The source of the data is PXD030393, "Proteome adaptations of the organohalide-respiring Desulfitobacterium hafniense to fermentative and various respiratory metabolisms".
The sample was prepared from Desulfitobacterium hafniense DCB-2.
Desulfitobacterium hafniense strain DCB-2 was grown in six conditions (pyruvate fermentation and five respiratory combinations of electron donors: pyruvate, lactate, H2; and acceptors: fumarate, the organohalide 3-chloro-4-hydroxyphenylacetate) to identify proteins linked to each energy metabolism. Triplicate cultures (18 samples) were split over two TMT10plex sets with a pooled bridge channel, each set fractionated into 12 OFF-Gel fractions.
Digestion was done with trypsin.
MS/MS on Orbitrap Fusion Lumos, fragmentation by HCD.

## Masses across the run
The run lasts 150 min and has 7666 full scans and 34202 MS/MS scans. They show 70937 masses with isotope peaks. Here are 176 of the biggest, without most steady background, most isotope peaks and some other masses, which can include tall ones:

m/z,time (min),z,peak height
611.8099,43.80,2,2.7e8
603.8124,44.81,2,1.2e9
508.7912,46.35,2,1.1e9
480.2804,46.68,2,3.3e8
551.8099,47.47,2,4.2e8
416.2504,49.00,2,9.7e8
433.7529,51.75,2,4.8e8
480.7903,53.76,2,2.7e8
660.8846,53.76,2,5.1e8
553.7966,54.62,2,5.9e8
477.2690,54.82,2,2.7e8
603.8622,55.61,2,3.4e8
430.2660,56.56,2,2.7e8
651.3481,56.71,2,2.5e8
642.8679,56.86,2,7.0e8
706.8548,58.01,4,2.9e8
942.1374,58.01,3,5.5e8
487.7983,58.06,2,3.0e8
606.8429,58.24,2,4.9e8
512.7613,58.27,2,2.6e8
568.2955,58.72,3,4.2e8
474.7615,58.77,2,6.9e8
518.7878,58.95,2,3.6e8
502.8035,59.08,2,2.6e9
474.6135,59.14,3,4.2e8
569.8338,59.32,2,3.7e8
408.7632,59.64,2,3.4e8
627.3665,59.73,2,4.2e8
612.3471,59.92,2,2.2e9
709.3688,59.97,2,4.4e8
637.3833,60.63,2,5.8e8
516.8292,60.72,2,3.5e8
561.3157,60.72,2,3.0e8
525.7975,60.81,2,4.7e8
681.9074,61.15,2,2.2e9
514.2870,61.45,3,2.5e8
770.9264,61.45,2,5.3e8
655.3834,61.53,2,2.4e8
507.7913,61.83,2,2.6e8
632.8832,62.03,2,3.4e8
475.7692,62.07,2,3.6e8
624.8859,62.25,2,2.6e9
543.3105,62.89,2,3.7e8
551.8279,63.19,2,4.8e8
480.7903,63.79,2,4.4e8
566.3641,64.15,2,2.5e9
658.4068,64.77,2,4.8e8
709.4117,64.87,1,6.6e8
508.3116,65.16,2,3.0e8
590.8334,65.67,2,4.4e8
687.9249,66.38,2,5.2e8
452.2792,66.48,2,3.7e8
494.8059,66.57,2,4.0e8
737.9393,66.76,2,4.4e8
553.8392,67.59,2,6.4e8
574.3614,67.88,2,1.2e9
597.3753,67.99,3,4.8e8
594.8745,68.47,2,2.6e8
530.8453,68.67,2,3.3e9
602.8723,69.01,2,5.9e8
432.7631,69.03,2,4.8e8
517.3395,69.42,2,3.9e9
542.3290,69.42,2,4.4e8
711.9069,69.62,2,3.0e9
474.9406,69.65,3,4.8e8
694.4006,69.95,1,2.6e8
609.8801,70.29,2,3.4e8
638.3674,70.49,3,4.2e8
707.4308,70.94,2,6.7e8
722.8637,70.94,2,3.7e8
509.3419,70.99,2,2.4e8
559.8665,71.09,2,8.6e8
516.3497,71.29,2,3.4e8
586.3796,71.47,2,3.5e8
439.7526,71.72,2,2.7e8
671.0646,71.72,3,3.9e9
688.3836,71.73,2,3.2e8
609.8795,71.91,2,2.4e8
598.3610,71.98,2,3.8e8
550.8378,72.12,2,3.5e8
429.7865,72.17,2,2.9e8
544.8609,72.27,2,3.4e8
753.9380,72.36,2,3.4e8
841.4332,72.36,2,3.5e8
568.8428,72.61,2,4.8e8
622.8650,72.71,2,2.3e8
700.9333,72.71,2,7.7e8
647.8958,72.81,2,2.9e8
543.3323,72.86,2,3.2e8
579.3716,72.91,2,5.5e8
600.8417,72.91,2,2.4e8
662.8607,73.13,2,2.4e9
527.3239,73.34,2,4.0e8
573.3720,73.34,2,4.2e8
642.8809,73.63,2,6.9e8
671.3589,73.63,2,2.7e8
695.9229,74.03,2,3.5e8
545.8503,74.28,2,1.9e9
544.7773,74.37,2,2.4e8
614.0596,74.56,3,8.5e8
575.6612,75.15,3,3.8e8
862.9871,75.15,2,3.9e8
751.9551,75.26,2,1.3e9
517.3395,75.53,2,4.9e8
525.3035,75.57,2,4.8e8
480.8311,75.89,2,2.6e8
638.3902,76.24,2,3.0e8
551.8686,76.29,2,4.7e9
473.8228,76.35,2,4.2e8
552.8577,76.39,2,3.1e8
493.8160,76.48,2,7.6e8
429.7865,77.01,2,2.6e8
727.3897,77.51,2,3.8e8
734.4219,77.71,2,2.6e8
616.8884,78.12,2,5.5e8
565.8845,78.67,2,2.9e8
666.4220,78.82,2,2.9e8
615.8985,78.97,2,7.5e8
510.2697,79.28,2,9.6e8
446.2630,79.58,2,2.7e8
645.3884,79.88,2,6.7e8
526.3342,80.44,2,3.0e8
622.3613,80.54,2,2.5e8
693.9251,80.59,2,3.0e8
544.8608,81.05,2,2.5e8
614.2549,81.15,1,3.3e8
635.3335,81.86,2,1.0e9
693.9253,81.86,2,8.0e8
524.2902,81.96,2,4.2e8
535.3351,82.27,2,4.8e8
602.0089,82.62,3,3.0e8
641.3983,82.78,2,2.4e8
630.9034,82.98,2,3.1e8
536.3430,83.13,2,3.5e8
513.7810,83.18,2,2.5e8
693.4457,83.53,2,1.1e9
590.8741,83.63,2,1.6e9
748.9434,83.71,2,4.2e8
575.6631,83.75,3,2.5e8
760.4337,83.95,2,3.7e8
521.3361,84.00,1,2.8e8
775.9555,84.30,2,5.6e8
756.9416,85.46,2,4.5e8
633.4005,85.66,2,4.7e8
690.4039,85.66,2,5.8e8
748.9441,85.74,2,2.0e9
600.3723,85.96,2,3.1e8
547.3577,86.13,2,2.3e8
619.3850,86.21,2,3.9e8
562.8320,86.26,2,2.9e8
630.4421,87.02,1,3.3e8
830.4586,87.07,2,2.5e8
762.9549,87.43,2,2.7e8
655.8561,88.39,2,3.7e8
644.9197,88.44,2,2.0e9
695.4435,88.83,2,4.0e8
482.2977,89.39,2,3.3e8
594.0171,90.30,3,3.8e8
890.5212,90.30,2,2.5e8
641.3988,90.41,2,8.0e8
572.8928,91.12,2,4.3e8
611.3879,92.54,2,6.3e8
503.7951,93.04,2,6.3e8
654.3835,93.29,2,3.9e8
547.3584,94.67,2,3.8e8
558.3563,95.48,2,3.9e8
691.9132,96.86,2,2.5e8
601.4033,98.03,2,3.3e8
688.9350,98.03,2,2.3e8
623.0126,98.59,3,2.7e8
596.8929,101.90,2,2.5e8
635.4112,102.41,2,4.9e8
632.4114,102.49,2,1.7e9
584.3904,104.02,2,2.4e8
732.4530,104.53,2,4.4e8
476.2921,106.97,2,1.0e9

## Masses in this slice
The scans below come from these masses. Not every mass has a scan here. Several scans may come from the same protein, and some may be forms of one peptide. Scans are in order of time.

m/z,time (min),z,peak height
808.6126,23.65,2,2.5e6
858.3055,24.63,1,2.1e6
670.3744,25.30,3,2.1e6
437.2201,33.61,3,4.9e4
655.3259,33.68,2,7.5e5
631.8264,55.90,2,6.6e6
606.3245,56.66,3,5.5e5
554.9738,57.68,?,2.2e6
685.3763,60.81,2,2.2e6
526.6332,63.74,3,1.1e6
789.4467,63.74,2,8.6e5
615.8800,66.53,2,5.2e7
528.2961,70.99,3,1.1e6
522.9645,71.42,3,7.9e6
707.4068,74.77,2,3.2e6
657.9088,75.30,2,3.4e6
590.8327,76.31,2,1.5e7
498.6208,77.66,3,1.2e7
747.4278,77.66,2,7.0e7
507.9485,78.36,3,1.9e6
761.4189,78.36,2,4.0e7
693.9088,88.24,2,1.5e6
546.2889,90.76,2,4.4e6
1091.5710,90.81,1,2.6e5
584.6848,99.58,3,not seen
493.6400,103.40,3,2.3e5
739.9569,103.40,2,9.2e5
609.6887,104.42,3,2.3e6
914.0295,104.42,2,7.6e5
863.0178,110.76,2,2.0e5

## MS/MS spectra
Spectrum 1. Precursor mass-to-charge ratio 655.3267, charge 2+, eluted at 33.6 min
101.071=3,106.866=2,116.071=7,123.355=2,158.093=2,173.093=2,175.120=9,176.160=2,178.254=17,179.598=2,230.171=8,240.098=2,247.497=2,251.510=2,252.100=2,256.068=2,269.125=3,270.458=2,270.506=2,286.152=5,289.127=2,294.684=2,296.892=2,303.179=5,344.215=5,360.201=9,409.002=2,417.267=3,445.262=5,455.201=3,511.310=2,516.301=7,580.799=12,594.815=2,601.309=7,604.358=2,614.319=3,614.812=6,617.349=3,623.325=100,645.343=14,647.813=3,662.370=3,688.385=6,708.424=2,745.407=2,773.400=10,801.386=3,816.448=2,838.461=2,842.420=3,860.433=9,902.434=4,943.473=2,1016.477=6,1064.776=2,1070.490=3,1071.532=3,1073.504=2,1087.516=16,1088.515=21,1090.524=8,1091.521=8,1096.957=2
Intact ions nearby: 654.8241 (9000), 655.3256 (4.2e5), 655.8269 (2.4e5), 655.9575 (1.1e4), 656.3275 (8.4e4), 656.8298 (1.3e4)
Labelled peaks:
- Q immonium, 101.071
- y1-17, 158.093
- y1, 175.120
- intact tag, 230.171
- y4^2, 269.125
- y2-17, 286.152
- y2, 303.179
- b1, 344.215
- a2, 417.267
- b2, 445.262
- b3, 516.301
- y5-64, 601.309
- a4, 617.349
- precursor-64^2, 623.325
- b4, 645.343
- a5, 745.407
- b5, 773.400
- y7-64, 801.386
- b6-18, 842.420
- b6, 860.433
- y8-64, 902.434
- b7-64, 943.473
- b8-64, 1071.532
Putative peptide: [TMT6plex]-NTAEQSM[Oxidation]QR
Confidence in the match: firm
From: Methyl-accepting chemotaxis sensory transducer with Cache sensor (Dhaf_1328, B8G266)

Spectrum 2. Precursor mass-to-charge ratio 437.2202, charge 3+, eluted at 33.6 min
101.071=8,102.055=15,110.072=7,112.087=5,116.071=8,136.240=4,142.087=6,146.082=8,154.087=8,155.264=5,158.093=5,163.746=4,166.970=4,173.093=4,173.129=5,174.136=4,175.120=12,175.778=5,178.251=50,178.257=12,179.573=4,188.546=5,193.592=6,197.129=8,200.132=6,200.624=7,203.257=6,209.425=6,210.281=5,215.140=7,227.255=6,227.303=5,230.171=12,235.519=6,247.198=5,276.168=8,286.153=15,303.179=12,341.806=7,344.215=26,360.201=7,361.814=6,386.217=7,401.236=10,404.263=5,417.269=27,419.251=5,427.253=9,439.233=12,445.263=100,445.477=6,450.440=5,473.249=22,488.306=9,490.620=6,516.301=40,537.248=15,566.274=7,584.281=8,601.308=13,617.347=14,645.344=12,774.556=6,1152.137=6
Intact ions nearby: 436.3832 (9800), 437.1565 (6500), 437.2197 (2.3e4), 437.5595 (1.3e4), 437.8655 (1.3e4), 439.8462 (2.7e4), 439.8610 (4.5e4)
The same neutral mass as scan 1, in a different charge state and at about the same time. Shared peaks include scan 1's b1, b2, b3, b4, y1 and y2.
Labelled peaks:
- Q immonium, 101.071
- E immonium, 102.055
- R-17 immonium, 112.087
- y1-17, 158.093
- int TA, 173.093
- y1, 175.120
- intact tag, 230.171
- y2-17, 286.153
- y2, 303.179
- b1, 344.215
- y3-64, 386.217
- a2, 417.269
- b2-18, 427.253
- b2, 445.263
- y4-64, 473.249
- a3, 488.306
- b3, 516.301
- y4, 537.248
- y5-64, 601.308
- a4, 617.347
- b4, 645.344
Putative peptide: [TMT6plex]-NTAEQSM[Oxidation]QR
Confidence in the match: firm
From: Methyl-accepting chemotaxis sensory transducer with Cache sensor (Dhaf_1328, B8G266)

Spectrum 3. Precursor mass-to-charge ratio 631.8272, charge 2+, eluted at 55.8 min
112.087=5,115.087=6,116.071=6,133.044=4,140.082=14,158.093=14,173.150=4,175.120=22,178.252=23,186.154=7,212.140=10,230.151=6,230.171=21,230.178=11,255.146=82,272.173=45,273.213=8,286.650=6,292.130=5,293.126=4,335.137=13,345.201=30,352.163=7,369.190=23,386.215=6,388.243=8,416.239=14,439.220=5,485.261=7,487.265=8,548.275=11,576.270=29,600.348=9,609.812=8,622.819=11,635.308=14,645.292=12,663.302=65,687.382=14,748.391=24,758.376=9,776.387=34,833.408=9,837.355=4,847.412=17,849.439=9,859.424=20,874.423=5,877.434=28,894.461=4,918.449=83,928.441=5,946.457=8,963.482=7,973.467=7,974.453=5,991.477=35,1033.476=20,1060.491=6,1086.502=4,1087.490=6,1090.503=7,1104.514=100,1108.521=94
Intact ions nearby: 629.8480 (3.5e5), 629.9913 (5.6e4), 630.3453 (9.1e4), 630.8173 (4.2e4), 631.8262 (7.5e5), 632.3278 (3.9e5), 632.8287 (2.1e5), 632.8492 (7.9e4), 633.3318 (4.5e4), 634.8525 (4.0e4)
Labelled peaks:
- R-17 immonium, 112.087
- C(cam) immonium, 133.044
- y1-17, 158.093
- y1, 175.120
- intact tag, 230.171
- y2-17, 255.146
- y2, 272.173
- b1, 345.201
- y3-17, 369.190
- y3, 386.215
- a2, 388.243
- b2, 416.239
- y4, 487.265
- a3, 548.275
- b3, 576.270
- y5, 600.348
- precursor-18^2, 622.819
- a4, 635.308
- b4-18, 645.292
- b4, 663.302
- y6, 687.382
- a5, 748.391
- b5-18, 758.376
- b5, 776.387
- y7, 847.412
- a6, 849.439
- b6-18, 859.424
- b6, 877.434
- y8, 918.449
- a7, 963.482
- b7-18, 973.467
- b7-17, 974.453
- b7, 991.477
Putative peptide: [TMT6plex]-DAC[Carbamidomethyl]SLTNPR
Confidence in the match: firm
From: Iron-containing alcohol dehydrogenase (Dhaf_0514, B8FUT5)

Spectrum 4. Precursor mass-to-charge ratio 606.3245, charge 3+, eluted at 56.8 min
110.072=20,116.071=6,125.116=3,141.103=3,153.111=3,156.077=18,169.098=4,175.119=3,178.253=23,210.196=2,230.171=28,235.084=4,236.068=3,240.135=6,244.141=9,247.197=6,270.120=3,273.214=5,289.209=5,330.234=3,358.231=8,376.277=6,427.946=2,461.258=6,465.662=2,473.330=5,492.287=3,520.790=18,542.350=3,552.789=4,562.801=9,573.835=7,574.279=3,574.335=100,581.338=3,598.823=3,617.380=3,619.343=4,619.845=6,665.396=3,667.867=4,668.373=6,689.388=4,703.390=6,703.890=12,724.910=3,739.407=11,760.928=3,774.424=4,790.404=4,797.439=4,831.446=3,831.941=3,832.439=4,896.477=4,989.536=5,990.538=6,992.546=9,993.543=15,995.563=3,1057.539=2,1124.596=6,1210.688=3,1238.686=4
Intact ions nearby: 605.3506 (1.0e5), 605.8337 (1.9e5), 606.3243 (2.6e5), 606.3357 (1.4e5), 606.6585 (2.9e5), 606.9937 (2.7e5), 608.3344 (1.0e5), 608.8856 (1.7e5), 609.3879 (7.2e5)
Labelled peaks:
- H immonium, 110.072
- y1, 156.077
- intact tag, 230.171
- y2, 270.120
- a1, 330.234
- b1, 358.231
- b8^2, 562.801
- b9^2, 619.343
- b9^2 M+1, 619.845
- b4-17, 665.396
- b10^2, 667.867
- b10^2 M+1, 668.373
- b11^2, 703.390
- b13^2, 774.424
- b14^2, 831.446
- b14^2 M+1, 831.941
- b14^2 M+2, 832.439
- b8, 1124.596
Putative peptide: [TMT6plex]-QPARPSEEIPAAANH
Confidence in the match: firm
From: Polymer-forming cytoskeletal protein (Dhaf_4436, B8FVN9)

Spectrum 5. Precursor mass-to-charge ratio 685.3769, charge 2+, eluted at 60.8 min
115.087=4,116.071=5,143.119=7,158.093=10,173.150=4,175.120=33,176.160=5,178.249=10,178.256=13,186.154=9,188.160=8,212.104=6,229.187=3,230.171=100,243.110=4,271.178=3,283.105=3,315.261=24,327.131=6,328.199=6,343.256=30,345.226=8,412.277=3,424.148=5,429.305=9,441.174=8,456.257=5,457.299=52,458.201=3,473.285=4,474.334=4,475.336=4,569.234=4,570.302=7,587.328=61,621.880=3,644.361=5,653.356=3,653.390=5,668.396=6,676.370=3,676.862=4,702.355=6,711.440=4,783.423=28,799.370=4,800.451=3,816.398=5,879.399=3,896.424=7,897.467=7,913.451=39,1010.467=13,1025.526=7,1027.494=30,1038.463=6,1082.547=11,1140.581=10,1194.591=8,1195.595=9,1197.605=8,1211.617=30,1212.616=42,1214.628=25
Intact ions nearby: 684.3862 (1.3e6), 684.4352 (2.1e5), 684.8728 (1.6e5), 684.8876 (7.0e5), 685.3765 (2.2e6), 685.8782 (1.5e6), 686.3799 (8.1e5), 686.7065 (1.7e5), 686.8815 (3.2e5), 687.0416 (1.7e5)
Labelled peaks:
- y1-17, 158.093
- y1, 175.120
- int NP, 212.104
- intact tag, 230.171
- int NQ, 243.110
- y2-17, 271.178
- a1, 315.261
- int PND, 327.131
- y3-17, 328.199
- b1, 343.256
- y3, 345.226
- a2, 429.305
- int NPND, 441.174
- y4-17, 456.257
- b2, 457.299
- y4, 473.285
- int PNDNQ, 569.234
- y5-17, 570.302
- y5, 587.328
- b4, 668.396
- precursor-18^2, 676.370
- precursor-17^2, 676.862
- y6, 702.355
- b5, 783.423
- y7-17, 799.370
- y7, 816.398
- y8-17, 896.424
- b6, 897.467
- y8, 913.451
- y9-17, 1010.467
- b7, 1025.526
- y9, 1027.494
- b8, 1082.547
Putative peptide: [TMT6plex]-LNPNDNQGIR
Confidence in the match: firm
From: Tetratricopeptide TPR_2 repeat protein (Dhaf_3919, B8FSE6)

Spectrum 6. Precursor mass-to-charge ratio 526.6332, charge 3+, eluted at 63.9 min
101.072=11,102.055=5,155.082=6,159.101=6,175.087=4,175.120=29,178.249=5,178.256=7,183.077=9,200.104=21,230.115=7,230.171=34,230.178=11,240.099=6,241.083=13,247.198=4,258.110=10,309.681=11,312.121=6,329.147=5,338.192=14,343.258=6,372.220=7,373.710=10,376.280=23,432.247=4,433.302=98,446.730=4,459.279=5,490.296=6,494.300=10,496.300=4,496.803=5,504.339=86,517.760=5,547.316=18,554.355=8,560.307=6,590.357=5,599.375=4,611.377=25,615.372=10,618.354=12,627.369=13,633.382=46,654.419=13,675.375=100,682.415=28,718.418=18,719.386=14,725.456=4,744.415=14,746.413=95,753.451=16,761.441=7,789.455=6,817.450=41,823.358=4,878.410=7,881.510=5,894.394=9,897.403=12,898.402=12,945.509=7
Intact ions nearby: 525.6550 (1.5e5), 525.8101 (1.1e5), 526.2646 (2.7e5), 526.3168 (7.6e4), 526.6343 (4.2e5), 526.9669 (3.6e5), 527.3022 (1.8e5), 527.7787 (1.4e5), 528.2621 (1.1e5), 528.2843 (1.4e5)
Labelled peaks:
- Q immonium, 101.072
- E immonium, 102.055
- int AQ, 200.104
- int QE-28, 230.115
- intact tag, 230.171
- int QE-18, 240.099
- int QE, 258.110
- int AQE, 329.147
- b1, 343.258
- y5-18^2, 372.220
- y1, 376.280
- y2, 433.302
- b2, 490.296
- y3, 504.339
- b3, 547.316
- b4-64, 554.355
- a4, 590.357
- b5-64, 611.377
- y4-18, 615.372
- b4, 618.354
- y4, 633.382
- b5, 675.375
- b6-64, 682.415
- a6, 718.418
- y5-17, 744.415
- b6, 746.413
- b7-64, 753.451
- y5, 761.441
- a7, 789.455
- b7, 817.450
- b8-64, 881.510
- b8, 945.509
Putative peptide: [TMT6plex]-LM[Oxidation]GAGAAQEAGK[TMT6plex]
Confidence in the match: firm
From: Iron-containing alcohol dehydrogenase (Dhaf_0514, B8FUT5)

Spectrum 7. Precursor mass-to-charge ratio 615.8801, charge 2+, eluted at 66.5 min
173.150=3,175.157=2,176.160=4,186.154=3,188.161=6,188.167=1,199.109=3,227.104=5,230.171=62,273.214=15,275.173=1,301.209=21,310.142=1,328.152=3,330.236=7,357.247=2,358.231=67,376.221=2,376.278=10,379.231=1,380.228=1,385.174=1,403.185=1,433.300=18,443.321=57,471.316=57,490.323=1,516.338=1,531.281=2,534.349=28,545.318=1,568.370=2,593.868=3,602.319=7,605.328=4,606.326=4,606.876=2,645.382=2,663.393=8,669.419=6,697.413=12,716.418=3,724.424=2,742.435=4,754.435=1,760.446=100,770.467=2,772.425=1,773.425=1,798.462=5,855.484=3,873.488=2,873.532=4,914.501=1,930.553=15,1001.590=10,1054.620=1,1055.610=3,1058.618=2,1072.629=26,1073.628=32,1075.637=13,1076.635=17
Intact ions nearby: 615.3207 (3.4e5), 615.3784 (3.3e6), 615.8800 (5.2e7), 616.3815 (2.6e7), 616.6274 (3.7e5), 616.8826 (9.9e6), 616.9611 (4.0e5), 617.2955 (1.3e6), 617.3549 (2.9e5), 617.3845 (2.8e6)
Labelled peaks:
- int PE-28, 199.109
- int PE, 227.104
- intact tag, 230.171
- a1, 273.214
- b1, 301.209
- int PET-18, 310.142
- int PET, 328.152
- a2, 330.236
- b2, 358.231
- y1, 376.278
- int PETG, 385.174
- y2, 433.300
- a3, 443.321
- b3, 471.316
- y3-18, 516.338
- y3, 534.349
- b4, 568.370
- precursor-18^2, 606.876
- y4-18, 645.382
- y4, 663.393
- a5, 669.419
- b5, 697.413
- y5-18, 742.435
- y5, 760.446
- a6, 770.467
- b6, 798.462
- b7, 855.484
- y6, 873.532
- y7, 930.553
Putative peptide: [TMT6plex]-AGLPETGK[TMT6plex]
Confidence in the match: firm
From: DNA-directed RNA polymerase subunit beta (rpoB, B8G1V8)

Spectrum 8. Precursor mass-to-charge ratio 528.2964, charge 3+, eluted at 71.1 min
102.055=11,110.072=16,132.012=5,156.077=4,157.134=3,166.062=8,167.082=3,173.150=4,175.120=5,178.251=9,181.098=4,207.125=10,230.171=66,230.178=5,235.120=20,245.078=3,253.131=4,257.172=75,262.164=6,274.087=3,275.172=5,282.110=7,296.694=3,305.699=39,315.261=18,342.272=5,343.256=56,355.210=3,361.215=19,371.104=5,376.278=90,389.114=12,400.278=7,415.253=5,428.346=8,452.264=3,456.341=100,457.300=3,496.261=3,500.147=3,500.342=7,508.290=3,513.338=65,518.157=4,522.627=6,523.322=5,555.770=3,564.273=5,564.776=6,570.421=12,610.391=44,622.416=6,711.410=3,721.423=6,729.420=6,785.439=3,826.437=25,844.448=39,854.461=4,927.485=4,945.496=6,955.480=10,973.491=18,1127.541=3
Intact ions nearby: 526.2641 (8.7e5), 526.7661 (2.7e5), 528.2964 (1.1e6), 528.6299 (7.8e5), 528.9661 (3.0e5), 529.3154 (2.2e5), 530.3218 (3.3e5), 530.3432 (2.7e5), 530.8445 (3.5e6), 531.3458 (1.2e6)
Labelled peaks:
- E immonium, 102.055
- H immonium, 110.072
- int PH-28, 207.125
- intact tag, 230.171
- int PH, 235.120
- int DE, 245.078
- y2^2, 257.172
- int P[Oxidation]C[Carbamidomethyl], 274.087
- y3^2, 305.699
- a1, 315.261
- b1, 343.256
- y4-18^2, 361.215
- y1, 376.278
- int P[Oxidation]C[Carbamidomethyl]D, 389.114
- a2, 428.346
- b2, 456.341
- y2, 513.338
- int P[Oxidation]C[Carbamidomethyl]DE, 518.157
- y7^2, 564.273
- y7^2 M+1, 564.776
- y3, 610.391
- b4-18, 711.410
- y4-18, 721.423
- b4, 729.420
- b5-18, 826.437
- b5, 844.448
- y5, 854.461
- a6, 945.496
- b6-18, 955.480
- b6, 973.491
- y7, 1127.541
Putative peptide: [TMT6plex]-ILP[Oxidation]C[Carbamidomethyl]DEPHK[TMT6plex]
Confidence in the match: good
From: Prevent-host-death family protein (Dhaf_2156, B8FS52)

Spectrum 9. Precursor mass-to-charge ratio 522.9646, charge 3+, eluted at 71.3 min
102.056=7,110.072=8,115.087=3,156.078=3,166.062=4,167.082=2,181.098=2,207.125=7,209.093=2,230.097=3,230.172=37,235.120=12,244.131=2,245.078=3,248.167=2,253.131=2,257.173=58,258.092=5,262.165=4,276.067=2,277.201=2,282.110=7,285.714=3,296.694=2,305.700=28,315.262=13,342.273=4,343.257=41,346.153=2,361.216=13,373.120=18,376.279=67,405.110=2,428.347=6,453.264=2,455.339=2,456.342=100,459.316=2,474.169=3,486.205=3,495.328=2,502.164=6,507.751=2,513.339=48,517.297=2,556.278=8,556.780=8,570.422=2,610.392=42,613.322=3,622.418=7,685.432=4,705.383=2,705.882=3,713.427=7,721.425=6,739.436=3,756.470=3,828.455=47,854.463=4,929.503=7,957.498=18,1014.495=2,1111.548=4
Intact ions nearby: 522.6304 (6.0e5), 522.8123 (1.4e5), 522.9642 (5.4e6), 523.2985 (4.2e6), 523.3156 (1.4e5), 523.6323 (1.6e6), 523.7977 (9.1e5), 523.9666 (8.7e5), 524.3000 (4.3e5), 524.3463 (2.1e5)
Relative to scan 8, this peptide measures about 16.00 Da lighter. Shared peaks include that scan's b1, b2, y1, y2, y2^2, y3, y3^2 and y5. Moved by the same mass, divided by the ion's charge: scan 8's b4 to 713.427, b5 to 828.455, b6 to 957.498, y7 to 1111.548, y7^2 to 556.278.
Labelled peaks:
- E immonium, 102.056
- H immonium, 110.072
- int PH-28, 207.125
- int PC[Carbamidomethyl]-28, 230.097
- intact tag, 230.172
- int PH, 235.120
- int DE, 245.078
- y2^2, 257.173
- int PC[Carbamidomethyl], 258.092
- int C[Carbamidomethyl]D, 276.067
- y3^2, 305.700
- a1, 315.262
- b1, 343.257
- y4-18^2, 361.216
- int PC[Carbamidomethyl]D, 373.120
- y1, 376.279
- int C[Carbamidomethyl]DE, 405.110
- a2, 428.347
- b2, 456.342
- int LPC[Carbamidomethyl]D, 486.205
- y2-18, 495.328
- int PC[Carbamidomethyl]DE, 502.164
- y6^2, 507.751
- y2, 513.339
- y7^2, 556.278
- y7^2 M+1, 556.780
- y3, 610.392
- a4, 685.432
- b4, 713.427
- y4-18, 721.425
- y4, 739.436
- b5, 828.455
- y5, 854.463
- a6, 929.503
- b6, 957.498
- y6, 1014.495
- y7, 1111.548
Putative peptide: [TMT6plex]-ILPC[Carbamidomethyl]DEPHK[TMT6plex]
Confidence in the match: firm
From: Prevent-host-death family protein (Dhaf_2156, B8FS52)

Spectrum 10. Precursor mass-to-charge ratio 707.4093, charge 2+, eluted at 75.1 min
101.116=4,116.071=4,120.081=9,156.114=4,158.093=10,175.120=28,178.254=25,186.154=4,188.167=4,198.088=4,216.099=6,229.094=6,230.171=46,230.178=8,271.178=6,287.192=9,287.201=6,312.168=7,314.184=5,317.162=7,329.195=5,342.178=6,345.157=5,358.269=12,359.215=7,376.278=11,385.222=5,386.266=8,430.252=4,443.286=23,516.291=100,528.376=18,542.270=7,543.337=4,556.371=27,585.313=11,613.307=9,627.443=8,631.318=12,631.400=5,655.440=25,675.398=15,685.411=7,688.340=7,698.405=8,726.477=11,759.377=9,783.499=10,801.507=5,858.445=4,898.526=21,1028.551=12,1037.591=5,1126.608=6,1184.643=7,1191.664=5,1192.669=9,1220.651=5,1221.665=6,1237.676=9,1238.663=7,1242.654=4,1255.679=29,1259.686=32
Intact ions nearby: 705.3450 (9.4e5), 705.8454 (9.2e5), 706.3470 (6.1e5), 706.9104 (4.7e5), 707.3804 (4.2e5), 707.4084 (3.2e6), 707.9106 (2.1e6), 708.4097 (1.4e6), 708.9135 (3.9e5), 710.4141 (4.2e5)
Labelled peaks:
- y1-17, 158.093
- y1, 175.120
- int GGN, 229.094
- intact tag, 230.171
- y2-17, 271.178
- b1, 287.192
- int GGNI, 342.178
- a2, 358.269
- y3-17, 385.222
- b2, 386.266
- b3, 443.286
- y5, 516.291
- a4, 528.376
- b4, 556.371
- a5, 627.443
- y6, 631.318
- b5, 655.440
- y7, 688.340
- precursor-18^2, 698.405
- b6, 726.477
- y8, 759.377
- b7, 783.499
- y9, 858.445
- b8, 898.526
- y11, 1028.551
- b11, 1126.608
- b12-18, 1221.665
Putative peptide: [TMT6plex]-GVGLVAGN[Deamidated]GGNIR
Confidence in the match: firm
From: Iron-containing alcohol dehydrogenase (Dhaf_0514, B8FUT5)

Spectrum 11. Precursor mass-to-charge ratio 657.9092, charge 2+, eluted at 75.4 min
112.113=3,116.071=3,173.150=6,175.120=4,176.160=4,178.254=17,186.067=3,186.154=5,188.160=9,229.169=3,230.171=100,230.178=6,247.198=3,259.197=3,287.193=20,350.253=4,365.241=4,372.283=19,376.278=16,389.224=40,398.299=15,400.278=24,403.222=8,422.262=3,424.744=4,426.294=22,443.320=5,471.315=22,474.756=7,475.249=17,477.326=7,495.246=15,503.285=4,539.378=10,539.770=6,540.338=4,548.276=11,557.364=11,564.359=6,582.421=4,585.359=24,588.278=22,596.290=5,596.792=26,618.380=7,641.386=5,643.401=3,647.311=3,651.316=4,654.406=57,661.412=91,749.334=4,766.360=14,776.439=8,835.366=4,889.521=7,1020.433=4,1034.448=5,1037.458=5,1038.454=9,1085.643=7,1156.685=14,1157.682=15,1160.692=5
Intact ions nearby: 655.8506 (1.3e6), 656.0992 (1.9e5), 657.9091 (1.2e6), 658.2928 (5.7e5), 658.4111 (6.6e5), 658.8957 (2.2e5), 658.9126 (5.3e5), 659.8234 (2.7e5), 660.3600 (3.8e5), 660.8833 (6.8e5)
Labelled peaks:
- intact tag, 230.171
- y1, 376.278
- a2, 398.299
- b2, 426.294
- y2, 477.326
- b3, 539.378
- y3, 564.359
- y4-18, 643.401
- b4, 654.406
- y4, 661.412
- y5, 776.439
- y6, 889.521
Putative peptide: [TMT6plex]-PVLDPSTK[TMT6plex]
Confidence in the match: firm
From: Methyl-accepting chemotaxis sensory transducer with Cache sensor (Dhaf_1328, B8G266)

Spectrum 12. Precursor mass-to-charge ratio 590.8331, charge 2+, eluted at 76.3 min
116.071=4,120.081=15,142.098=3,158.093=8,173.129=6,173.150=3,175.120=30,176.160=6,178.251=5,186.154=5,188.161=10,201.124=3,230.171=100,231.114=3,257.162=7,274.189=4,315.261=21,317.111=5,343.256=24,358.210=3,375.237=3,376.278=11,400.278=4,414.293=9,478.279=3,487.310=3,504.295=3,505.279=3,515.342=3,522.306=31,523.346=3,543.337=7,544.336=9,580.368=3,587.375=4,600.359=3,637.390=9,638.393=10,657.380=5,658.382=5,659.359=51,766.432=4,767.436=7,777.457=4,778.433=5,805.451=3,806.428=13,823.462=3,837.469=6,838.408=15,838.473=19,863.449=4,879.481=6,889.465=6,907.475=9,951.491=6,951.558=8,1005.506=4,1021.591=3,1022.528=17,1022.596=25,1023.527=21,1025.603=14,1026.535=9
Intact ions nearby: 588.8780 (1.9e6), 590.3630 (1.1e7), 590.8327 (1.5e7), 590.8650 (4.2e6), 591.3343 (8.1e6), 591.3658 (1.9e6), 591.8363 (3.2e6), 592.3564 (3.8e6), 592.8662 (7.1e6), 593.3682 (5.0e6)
Labelled peaks:
- F immonium, 120.081
- y1-17, 158.093
- y1, 175.120
- intact tag, 230.171
- y2-17, 257.162
- y2, 274.189
- a1, 315.261
- int GSGD, 317.111
- b1, 343.256
- y3-17, 358.210
- y3, 375.237
- b2, 400.278
- b3, 487.310
- y4-18, 504.295
- y4-17, 505.279
- y4, 522.306
- b4, 544.336
- b5, 659.359
- a6, 778.433
- b6, 806.428
- y8, 838.408
- a7, 879.481
- b7-18, 889.465
- b7, 907.475
Putative peptide: [TMT6plex]-IGSGDFTVR
Confidence in the match: firm
From: Methyl-accepting chemotaxis sensory transducer with Cache sensor (Dhaf_1328, B8G266)
Apparently also in the isolation window: [TMT6plex]-LAEGGFK[TMT6plex] (2+), giving y1 376.278, b2 414.293, y2 523.346, b3 543.337, y3 580.368, b4 600.359, y4 637.390, b5 657.380, y5 766.432, y6 837.469

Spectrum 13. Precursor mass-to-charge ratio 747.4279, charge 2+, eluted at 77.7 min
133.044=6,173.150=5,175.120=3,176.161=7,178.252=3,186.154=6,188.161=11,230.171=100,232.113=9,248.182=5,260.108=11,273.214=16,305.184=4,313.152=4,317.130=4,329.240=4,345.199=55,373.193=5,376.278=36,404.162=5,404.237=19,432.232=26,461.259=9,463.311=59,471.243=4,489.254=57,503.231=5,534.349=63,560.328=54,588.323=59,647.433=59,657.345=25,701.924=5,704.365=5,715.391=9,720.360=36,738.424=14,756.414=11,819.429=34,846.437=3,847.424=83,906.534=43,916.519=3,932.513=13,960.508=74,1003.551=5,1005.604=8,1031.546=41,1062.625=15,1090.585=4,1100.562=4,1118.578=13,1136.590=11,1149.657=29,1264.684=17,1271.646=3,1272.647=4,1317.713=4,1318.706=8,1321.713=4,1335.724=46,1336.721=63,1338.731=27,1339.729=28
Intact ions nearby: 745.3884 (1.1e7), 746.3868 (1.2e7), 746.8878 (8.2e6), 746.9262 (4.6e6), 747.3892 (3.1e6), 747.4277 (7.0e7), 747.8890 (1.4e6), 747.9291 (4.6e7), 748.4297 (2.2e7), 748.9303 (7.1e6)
Labelled peaks:
- C(cam) immonium, 133.044
- intact tag, 230.171
- int VC[Carbamidomethyl]-28, 232.113
- int VC[Carbamidomethyl], 260.108
- int GVC[Carbamidomethyl], 317.130
- b1, 345.199
- int C[Carbamidomethyl]VL, 373.193
- y1, 376.278
- int SGVC[Carbamidomethyl], 404.162
- a2, 404.237
- b2, 432.232
- a3, 461.259
- y2, 463.311
- b3-18, 471.243
- b3, 489.254
- y3, 534.349
- a4, 560.328
- b4, 588.323
- y4, 647.433
- precursor-18^2, 738.424
- a6, 819.429
- b6, 847.424
- y6, 906.534
- a7, 932.513
- b7, 960.508
- a8, 1003.551
- y7, 1005.604
- b8, 1031.546
- y8, 1062.625
- a9, 1090.585
- b9-18, 1100.562
- b9, 1118.578
- y9, 1149.657
Putative peptide: [TMT6plex]-DSGVC[Carbamidomethyl]VLASK[TMT6plex]
Confidence in the match: firm
From: DNA-directed RNA polymerase subunit beta (rpoB, B8G1V8)

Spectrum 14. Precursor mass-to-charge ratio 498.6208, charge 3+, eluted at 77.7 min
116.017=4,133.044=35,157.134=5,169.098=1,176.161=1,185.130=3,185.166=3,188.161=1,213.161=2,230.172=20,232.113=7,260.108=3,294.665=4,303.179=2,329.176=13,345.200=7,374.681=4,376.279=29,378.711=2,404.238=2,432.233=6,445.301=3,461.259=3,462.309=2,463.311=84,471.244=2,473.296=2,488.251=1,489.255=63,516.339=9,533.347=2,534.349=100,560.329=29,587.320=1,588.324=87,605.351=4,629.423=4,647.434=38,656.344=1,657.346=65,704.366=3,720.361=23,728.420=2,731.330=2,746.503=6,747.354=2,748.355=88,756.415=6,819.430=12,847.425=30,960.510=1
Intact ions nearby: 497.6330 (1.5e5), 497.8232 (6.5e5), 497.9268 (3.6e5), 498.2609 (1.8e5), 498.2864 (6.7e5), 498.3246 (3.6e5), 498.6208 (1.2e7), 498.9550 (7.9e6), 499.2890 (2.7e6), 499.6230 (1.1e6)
The same neutral mass as scan 13, at another charge and at about the same time. The peaks in common include that scan's b3, b4, b6, b7, y1, y2, y3 and y4.
Labelled peaks:
- C(cam) immonium, 133.044
- int LA-28, 157.134
- int LA, 185.130
- int VL-28, 185.166
- int VL, 213.161
- intact tag, 230.172
- int VC[Carbamidomethyl]-28, 232.113
- int VC[Carbamidomethyl], 260.108
- b1, 345.200
- y1, 376.279
- a2, 404.238
- b2, 432.233
- y2-18, 445.301
- a3, 461.259
- y2, 463.311
- b3-18, 471.244
- b3, 489.255
- y3-18, 516.339
- y3, 534.349
- a4, 560.329
- b4, 588.324
- y4-18, 629.423
- y4, 647.434
- a5, 720.361
- y5, 746.503
- b5, 748.355
- a6, 819.430
- b6, 847.425
- b7, 960.510
Putative peptide: [TMT6plex]-DSGVC[Carbamidomethyl]VLASK[TMT6plex]
Confidence in the match: firm
From: DNA-directed RNA polymerase subunit beta (rpoB, B8G1V8)

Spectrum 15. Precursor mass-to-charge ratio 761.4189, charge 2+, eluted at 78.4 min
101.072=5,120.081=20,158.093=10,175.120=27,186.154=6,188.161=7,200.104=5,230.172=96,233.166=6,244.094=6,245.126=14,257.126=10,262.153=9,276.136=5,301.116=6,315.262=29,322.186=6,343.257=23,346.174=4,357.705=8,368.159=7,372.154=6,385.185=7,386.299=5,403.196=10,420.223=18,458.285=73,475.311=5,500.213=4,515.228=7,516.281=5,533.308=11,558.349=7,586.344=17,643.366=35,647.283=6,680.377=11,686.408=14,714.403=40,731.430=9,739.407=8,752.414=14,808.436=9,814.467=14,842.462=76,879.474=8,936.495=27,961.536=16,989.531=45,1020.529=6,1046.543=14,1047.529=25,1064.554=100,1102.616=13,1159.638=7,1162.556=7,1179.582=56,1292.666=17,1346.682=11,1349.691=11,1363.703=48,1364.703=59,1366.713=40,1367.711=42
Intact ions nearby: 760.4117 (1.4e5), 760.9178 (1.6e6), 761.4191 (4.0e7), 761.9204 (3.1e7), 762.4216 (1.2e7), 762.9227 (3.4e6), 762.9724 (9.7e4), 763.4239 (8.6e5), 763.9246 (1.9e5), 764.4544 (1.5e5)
Labelled peaks:
- Q immonium, 101.072
- F immonium, 120.081
- y1-17, 158.093
- y1, 175.120
- int AQ, 200.104
- intact tag, 230.172
- int DQ, 244.094
- y2-17, 245.126
- int QGA, 257.126
- y2, 262.153
- int QF, 276.136
- int DQG, 301.116
- a1, 315.262
- b1, 343.257
- y3-17, 346.174
- int DQGA, 372.154
- int QGAQ, 385.185
- y4-17, 403.196
- y4, 420.223
- b2, 458.285
- y5-17, 516.281
- y5, 533.308
- a3, 558.349
- b3, 586.344
- b4, 643.366
- y6, 680.377
- a5, 686.408
- b5, 714.403
- precursor-18^2, 752.414
- y7, 808.436
- a6, 814.467
- b6, 842.462
- y8, 879.474
- y9, 936.495
- a7, 961.536
- b7, 989.531
- y10-18, 1046.543
- y10-17, 1047.529
- y10, 1064.554
- b8, 1102.616
- b9, 1159.638
- y11-17, 1162.556
- y11, 1179.582
Putative peptide: [TMT6plex]-IDQGAQFIGTSR
Confidence in the match: firm
From: Polymer-forming cytoskeletal protein (Dhaf_4436, B8FVN9)

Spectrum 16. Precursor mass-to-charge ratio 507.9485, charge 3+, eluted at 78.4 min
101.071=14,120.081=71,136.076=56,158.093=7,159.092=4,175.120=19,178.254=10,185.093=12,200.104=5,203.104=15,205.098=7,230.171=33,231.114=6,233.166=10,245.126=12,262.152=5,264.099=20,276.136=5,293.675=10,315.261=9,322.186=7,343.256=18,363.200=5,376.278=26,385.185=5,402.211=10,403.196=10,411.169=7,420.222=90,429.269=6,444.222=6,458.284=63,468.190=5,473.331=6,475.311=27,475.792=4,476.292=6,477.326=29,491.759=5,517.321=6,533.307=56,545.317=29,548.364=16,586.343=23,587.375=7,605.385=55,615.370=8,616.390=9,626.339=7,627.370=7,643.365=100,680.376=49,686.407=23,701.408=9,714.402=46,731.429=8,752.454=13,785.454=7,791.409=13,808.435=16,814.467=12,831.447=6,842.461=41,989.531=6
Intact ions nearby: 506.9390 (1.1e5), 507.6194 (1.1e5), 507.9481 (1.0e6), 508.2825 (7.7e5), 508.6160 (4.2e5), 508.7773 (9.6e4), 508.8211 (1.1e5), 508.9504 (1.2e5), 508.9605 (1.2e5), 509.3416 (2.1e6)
Same neutral mass as scan 15, at another charge and at about the same time. Shared peaks include scan 15's b6, b7, y1, y2, y4, y5, y6 and y7.
Labelled peaks:
- Q immonium, 101.071
- F immonium, 120.081
- y1-17, 158.093
- y1, 175.120
- int AQ, 200.104
- intact tag, 230.171
- y2-17, 245.126
- y2, 262.152
- int QF, 276.136
- a1, 315.261
- b1, 343.256
- y3, 363.200
- int QGAQ, 385.185
- y4-18, 402.211
- y4-17, 403.196
- y4, 420.222
- b2, 458.284
- y5, 533.307
- b3, 586.343
- a4, 615.370
- b4-17, 626.339
- b4, 643.365
- y6, 680.376
- a5, 686.407
- b5, 714.402
- y7-17, 791.409
- y7, 808.435
- a6, 814.467
- b6, 842.461
- b7, 989.531
Putative peptide: [TMT6plex]-IDQGAQFIGTSR
Confidence in the match: firm
From: Polymer-forming cytoskeletal protein (Dhaf_4436, B8FVN9)

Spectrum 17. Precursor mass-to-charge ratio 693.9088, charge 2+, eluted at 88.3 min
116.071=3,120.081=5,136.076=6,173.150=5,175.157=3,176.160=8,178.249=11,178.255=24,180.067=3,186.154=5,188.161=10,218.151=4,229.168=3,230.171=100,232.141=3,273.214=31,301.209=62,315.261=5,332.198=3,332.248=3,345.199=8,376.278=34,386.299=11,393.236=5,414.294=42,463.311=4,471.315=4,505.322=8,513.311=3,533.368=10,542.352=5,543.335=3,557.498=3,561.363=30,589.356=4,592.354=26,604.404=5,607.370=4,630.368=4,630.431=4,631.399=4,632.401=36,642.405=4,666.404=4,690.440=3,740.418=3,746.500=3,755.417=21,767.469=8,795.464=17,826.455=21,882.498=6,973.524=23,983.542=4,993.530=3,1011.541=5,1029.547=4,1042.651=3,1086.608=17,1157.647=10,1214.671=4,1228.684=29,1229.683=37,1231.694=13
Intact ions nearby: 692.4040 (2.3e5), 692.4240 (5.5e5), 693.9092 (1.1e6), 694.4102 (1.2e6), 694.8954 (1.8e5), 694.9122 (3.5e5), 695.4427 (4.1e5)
Labelled peaks:
- F immonium, 120.081
- Y immonium, 136.076
- intact tag, 230.171
- a1, 273.214
- b1, 301.209
- int LFA, 332.198
- y1, 376.278
- a2, 386.299
- b2, 414.294
- y2, 505.322
- a3, 533.368
- b3, 561.363
- y3, 592.354
- a4, 604.404
- b4, 632.401
- y4, 755.417
- a5, 767.469
- b5, 795.464
- y5, 826.455
- b6, 882.498
- y6, 973.524
- a7, 983.542
- b7-18, 993.530
- b7, 1011.541
- y7, 1086.608
Putative peptide: [TMT6plex]-ALFAYSEK[TMT6plex]
Confidence in the match: firm
From: Methyl-accepting chemotaxis sensory transducer with Cache sensor (Dhaf_1328, B8G266)

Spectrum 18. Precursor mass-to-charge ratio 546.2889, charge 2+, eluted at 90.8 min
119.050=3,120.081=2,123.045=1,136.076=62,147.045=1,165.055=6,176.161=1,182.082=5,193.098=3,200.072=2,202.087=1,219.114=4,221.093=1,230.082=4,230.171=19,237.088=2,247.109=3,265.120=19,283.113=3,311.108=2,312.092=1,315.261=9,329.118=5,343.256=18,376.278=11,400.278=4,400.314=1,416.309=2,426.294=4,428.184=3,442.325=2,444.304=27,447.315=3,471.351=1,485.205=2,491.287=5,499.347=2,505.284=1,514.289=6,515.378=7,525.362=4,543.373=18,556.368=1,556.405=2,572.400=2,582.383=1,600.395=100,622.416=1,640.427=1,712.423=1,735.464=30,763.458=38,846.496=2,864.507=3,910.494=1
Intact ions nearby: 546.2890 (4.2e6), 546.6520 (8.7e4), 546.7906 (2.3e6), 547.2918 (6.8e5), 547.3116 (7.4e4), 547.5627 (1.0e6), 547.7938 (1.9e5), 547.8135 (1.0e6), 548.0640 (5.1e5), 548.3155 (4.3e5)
Labelled peaks:
- Y immonium, 136.076
- y1, 182.082
- int GY-28, 193.098
- int GY, 221.093
- intact tag, 230.171
- y2-64, 265.120
- y2-18, 311.108
- a1, 315.261
- y2, 329.118
- b1, 343.256
- a2, 416.309
- b2-18, 426.294
- y3-64, 428.184
- b2, 444.304
- y4-64, 485.205
- precursor-64^2, 514.289
- a3, 515.378
- b3-18, 525.362
- b3, 543.373
- a4, 572.400
- b4-18, 582.383
- b4, 600.395
- a5, 735.464
- b5, 763.458
- b6-64, 846.496
- b6, 910.494
Putative peptide: [TMT6plex]-ITVGYM[Oxidation]Y
Confidence in the match: firm
From: DNA-directed RNA polymerase subunit beta (rpoB, B8G1V8)

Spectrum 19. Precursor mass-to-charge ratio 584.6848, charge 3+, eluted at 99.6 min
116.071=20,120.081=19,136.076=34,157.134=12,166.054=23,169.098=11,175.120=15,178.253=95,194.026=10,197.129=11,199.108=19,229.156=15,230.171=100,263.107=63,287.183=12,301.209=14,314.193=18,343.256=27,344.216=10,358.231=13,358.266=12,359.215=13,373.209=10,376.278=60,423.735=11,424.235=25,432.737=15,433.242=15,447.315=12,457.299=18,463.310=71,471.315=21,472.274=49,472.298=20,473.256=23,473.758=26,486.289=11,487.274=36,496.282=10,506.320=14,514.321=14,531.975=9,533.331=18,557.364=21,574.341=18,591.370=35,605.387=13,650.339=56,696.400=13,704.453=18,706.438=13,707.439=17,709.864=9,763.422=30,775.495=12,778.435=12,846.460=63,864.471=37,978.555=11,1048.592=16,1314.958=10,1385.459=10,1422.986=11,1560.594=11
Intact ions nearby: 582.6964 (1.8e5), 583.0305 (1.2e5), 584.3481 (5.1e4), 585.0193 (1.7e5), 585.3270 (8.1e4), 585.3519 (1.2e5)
Labelled peaks:
- Y immonium, 136.076
- intact tag, 230.171
- y3-18^2, 287.183
- y4-17^2, 344.216
- y1-18, 358.266
- b1, 359.215
- y1, 376.278
- y2, 463.310
- b2, 487.274
- y3-17, 574.341
- y3, 591.370
- b3, 650.339
- y4, 704.453
- b4, 763.422
- y5, 775.495
- b5-18, 846.460
- b5, 864.471
- b7, 1048.592
Putative peptide: [TMT6plex]-EQYLTLALQSK[TMT6plex]
Confidence in the match: firm
From: Non-specific serine/threonine protein kinase (Dhaf_2499, B8FUB3)

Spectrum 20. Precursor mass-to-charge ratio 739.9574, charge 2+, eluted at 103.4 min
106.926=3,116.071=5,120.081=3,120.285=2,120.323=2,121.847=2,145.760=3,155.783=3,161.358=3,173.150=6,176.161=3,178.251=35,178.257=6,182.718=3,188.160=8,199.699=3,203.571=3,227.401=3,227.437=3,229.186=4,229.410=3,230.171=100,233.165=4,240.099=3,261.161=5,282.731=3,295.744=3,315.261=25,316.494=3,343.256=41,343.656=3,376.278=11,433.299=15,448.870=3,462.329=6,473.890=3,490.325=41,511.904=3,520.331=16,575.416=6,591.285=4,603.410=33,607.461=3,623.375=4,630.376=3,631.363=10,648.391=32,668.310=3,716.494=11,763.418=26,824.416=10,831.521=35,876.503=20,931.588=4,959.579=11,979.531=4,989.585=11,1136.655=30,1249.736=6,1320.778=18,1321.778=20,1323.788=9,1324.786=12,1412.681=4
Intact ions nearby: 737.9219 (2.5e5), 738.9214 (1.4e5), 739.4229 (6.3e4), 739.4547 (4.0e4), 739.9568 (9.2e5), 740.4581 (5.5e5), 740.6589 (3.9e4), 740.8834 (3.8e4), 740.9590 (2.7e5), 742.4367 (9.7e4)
Labelled peaks:
- F immonium, 120.081
- intact tag, 230.171
- int FL-28, 233.165
- int FL, 261.161
- a1, 315.261
- b1, 343.256
- y1, 376.278
- y2, 433.299
- a2, 462.329
- b2, 490.325
- y3, 520.331
- a3, 575.416
- b3, 603.410
- y4-18, 630.376
- y4-17, 631.363
- y4, 648.391
- b4, 716.494
- y5, 763.418
- b5, 831.521
- y6, 876.503
- a6, 931.588
- b6, 959.579
- y7, 989.585
- y8, 1136.655
Putative peptide: [TMT6plex]-IFLLDQSGK[TMT6plex]
Confidence in the match: firm
From: Methyl-accepting chemotaxis sensory transducer with Cache sensor (Dhaf_1328, B8G266)

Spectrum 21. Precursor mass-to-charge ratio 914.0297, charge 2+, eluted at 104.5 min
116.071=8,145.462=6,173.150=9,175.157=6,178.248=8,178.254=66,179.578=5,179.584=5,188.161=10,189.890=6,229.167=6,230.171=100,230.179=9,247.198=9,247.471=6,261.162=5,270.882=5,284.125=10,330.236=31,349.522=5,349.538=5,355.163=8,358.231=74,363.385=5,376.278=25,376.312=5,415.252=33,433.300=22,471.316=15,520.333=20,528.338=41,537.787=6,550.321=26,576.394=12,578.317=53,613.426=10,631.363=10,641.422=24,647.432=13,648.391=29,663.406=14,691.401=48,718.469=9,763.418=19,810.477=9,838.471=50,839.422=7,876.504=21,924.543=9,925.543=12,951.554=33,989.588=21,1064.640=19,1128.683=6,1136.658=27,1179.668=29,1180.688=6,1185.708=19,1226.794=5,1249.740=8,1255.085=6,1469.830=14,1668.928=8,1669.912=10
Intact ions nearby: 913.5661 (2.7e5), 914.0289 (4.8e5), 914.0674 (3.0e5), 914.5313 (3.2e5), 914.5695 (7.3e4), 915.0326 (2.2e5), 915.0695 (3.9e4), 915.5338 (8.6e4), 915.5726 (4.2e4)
Compared with scan 20, this peptide measures about 348.14 Da heavier. Recurring here: scan 20's y1, y2, y3, y4, y5, y6, y7 and y8. Moved by the same mass: that scan's b1 to 691.401 (b4 here), b2 to 838.471 (b5 here), b3 to 951.554 (b6 here), b4 to 1064.640 (b7 here), b5 to 1179.668 (b8 here).
Labelled peaks:
- intact tag, 230.171
- int IF, 261.162
- a1, 330.236
- b1, 358.231
- y1, 376.278
- b2, 415.252
- y2, 433.300
- y3, 520.333
- a3, 550.321
- b3, 578.317
- y4-17, 631.363
- y4, 648.391
- a4, 663.406
- b4, 691.401
- y5, 763.418
- a5, 810.477
- b5, 838.471
- y6, 876.504
- b6, 951.554
- y7, 989.588
- b7, 1064.640
- y8, 1136.658
- b8, 1179.668
- y9, 1249.740
- y11, 1469.830
Putative peptide: [TMT6plex]-QGYIFLLDQSGK[TMT6plex]
Confidence in the match: firm
From: Methyl-accepting chemotaxis sensory transducer with Cache sensor (Dhaf_1328, B8G266)
Apparently also in the isolation window: [TMT6plex]-QLGLPADALAATVK[TMT6plex] (2+), giving b2 471.316, b3 528.338, y3 576.394, b4 641.422, y4 647.432, y5 718.469, b7 924.543, y10 1185.708

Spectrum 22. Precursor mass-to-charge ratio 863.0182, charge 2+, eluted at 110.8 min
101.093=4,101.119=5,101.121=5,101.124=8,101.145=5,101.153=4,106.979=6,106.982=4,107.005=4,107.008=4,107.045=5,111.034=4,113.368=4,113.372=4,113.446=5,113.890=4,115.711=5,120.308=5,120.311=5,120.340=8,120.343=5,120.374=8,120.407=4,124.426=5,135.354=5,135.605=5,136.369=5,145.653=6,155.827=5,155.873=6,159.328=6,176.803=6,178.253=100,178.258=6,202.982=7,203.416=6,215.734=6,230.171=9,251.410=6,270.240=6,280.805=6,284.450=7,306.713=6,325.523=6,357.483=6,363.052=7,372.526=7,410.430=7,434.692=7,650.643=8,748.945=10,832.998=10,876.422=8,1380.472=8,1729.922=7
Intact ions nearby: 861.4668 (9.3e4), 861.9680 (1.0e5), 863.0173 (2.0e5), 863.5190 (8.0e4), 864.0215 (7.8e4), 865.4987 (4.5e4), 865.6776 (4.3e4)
Labelled peaks: -
Putative peptide: no reliable match

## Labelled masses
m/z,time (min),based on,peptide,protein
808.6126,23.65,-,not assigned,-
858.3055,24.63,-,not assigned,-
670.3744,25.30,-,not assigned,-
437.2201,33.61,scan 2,[TMT6plex]-NTAEQSM[Oxidation]QR,Methyl-accepting chemotaxis sensory transducer with Cache sensor (B8G266)
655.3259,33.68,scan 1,[TMT6plex]-NTAEQSM[Oxidation]QR,Methyl-accepting chemotaxis sensory transducer with Cache sensor (B8G266)
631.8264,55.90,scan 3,[TMT6plex]-DAC[Carbamidomethyl]SLTNPR,Iron-containing alcohol dehydrogenase (B8FUT5)
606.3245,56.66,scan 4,[TMT6plex]-QPARPSEEIPAAANH,Polymer-forming cytoskeletal protein (B8FVN9)
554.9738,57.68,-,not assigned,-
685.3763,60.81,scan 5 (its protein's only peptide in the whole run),[TMT6plex]-LNPNDNQGIR,Tetratricopeptide TPR_2 repeat protein (B8FSE6) (rests on one peptide)
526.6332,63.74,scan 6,[TMT6plex]-LM[Oxidation]GAGAAQEAGK[TMT6plex],Iron-containing alcohol dehydrogenase (B8FUT5)
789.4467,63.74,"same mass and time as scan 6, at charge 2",[TMT6plex]-LM[Oxidation]GAGAAQEAGK[TMT6plex],Iron-containing alcohol dehydrogenase (B8FUT5)
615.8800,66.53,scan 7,[TMT6plex]-AGLPETGK[TMT6plex],rpoB
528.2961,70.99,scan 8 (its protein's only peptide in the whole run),[TMT6plex]-ILP[Oxidation]C[Carbamidomethyl]DEPHK[TMT6plex],Prevent-host-death family protein (B8FS52) (rests on one peptide)
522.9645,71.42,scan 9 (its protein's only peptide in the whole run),[TMT6plex]-ILPC[Carbamidomethyl]DEPHK[TMT6plex],Prevent-host-death family protein (B8FS52) (rests on one peptide)
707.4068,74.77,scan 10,[TMT6plex]-GVGLVAGN[Deamidated]GGNIR,Iron-containing alcohol dehydrogenase (B8FUT5)
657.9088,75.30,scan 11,[TMT6plex]-PVLDPSTK[TMT6plex],Methyl-accepting chemotaxis sensory transducer with Cache sensor (B8G266)
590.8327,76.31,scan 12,[TMT6plex]-IGSGDFTVR,Methyl-accepting chemotaxis sensory transducer with Cache sensor (B8G266)
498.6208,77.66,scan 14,[TMT6plex]-DSGVC[Carbamidomethyl]VLASK[TMT6plex],rpoB
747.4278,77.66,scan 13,[TMT6plex]-DSGVC[Carbamidomethyl]VLASK[TMT6plex],rpoB
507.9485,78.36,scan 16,[TMT6plex]-IDQGAQFIGTSR,Polymer-forming cytoskeletal protein (B8FVN9)
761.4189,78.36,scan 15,[TMT6plex]-IDQGAQFIGTSR,Polymer-forming cytoskeletal protein (B8FVN9)
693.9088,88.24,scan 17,[TMT6plex]-ALFAYSEK[TMT6plex],Methyl-accepting chemotaxis sensory transducer with Cache sensor (B8G266)
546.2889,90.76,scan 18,[TMT6plex]-ITVGYM[Oxidation]Y,rpoB
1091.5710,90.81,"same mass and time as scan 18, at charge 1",[TMT6plex]-ITVGYM[Oxidation]Y,rpoB
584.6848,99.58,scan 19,[TMT6plex]-EQYLTLALQSK[TMT6plex],Non-specific serine/threonine protein kinase (B8FUB3)
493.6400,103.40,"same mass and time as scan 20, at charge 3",[TMT6plex]-IFLLDQSGK[TMT6plex],Methyl-accepting chemotaxis sensory transducer with Cache sensor (B8G266)
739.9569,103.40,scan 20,[TMT6plex]-IFLLDQSGK[TMT6plex],Methyl-accepting chemotaxis sensory transducer with Cache sensor (B8G266)
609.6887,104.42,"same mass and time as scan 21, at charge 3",[TMT6plex]-QGYIFLLDQSGK[TMT6plex],Methyl-accepting chemotaxis sensory transducer with Cache sensor (B8G266)
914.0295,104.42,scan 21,[TMT6plex]-QGYIFLLDQSGK[TMT6plex],Methyl-accepting chemotaxis sensory transducer with Cache sensor (B8G266)
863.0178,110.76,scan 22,not assigned,-

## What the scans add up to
- Scans 1, 2, 11, 12, 17, 20 and 21: 6 peptides of Methyl-accepting chemotaxis sensory transducer with Cache sensor (Dhaf_1328, B8G266). These scans cover residues 42-50, 163-170, 197-208 and 309-325 of its 658 residues.
- Scans 3, 6 and 10: 3 peptides of Iron-containing alcohol dehydrogenase (Dhaf_0514, B8FUT5). These scans cover residues 17-28, 110-122 and 364-372 of its 387 residues.
- Scans 4, 15 and 16: 2 peptides of Polymer-forming cytoskeletal protein (Dhaf_4436, B8FVN9). These scans cover residues 109-120 and 127-141 of its 187 residues.
- Scans 7, 13, 14 and 18: 3 peptides of DNA-directed RNA polymerase subunit beta (rpoB, B8G1V8). These scans cover residues 579-588, 909-916 and 932-938 of its 1115 residues.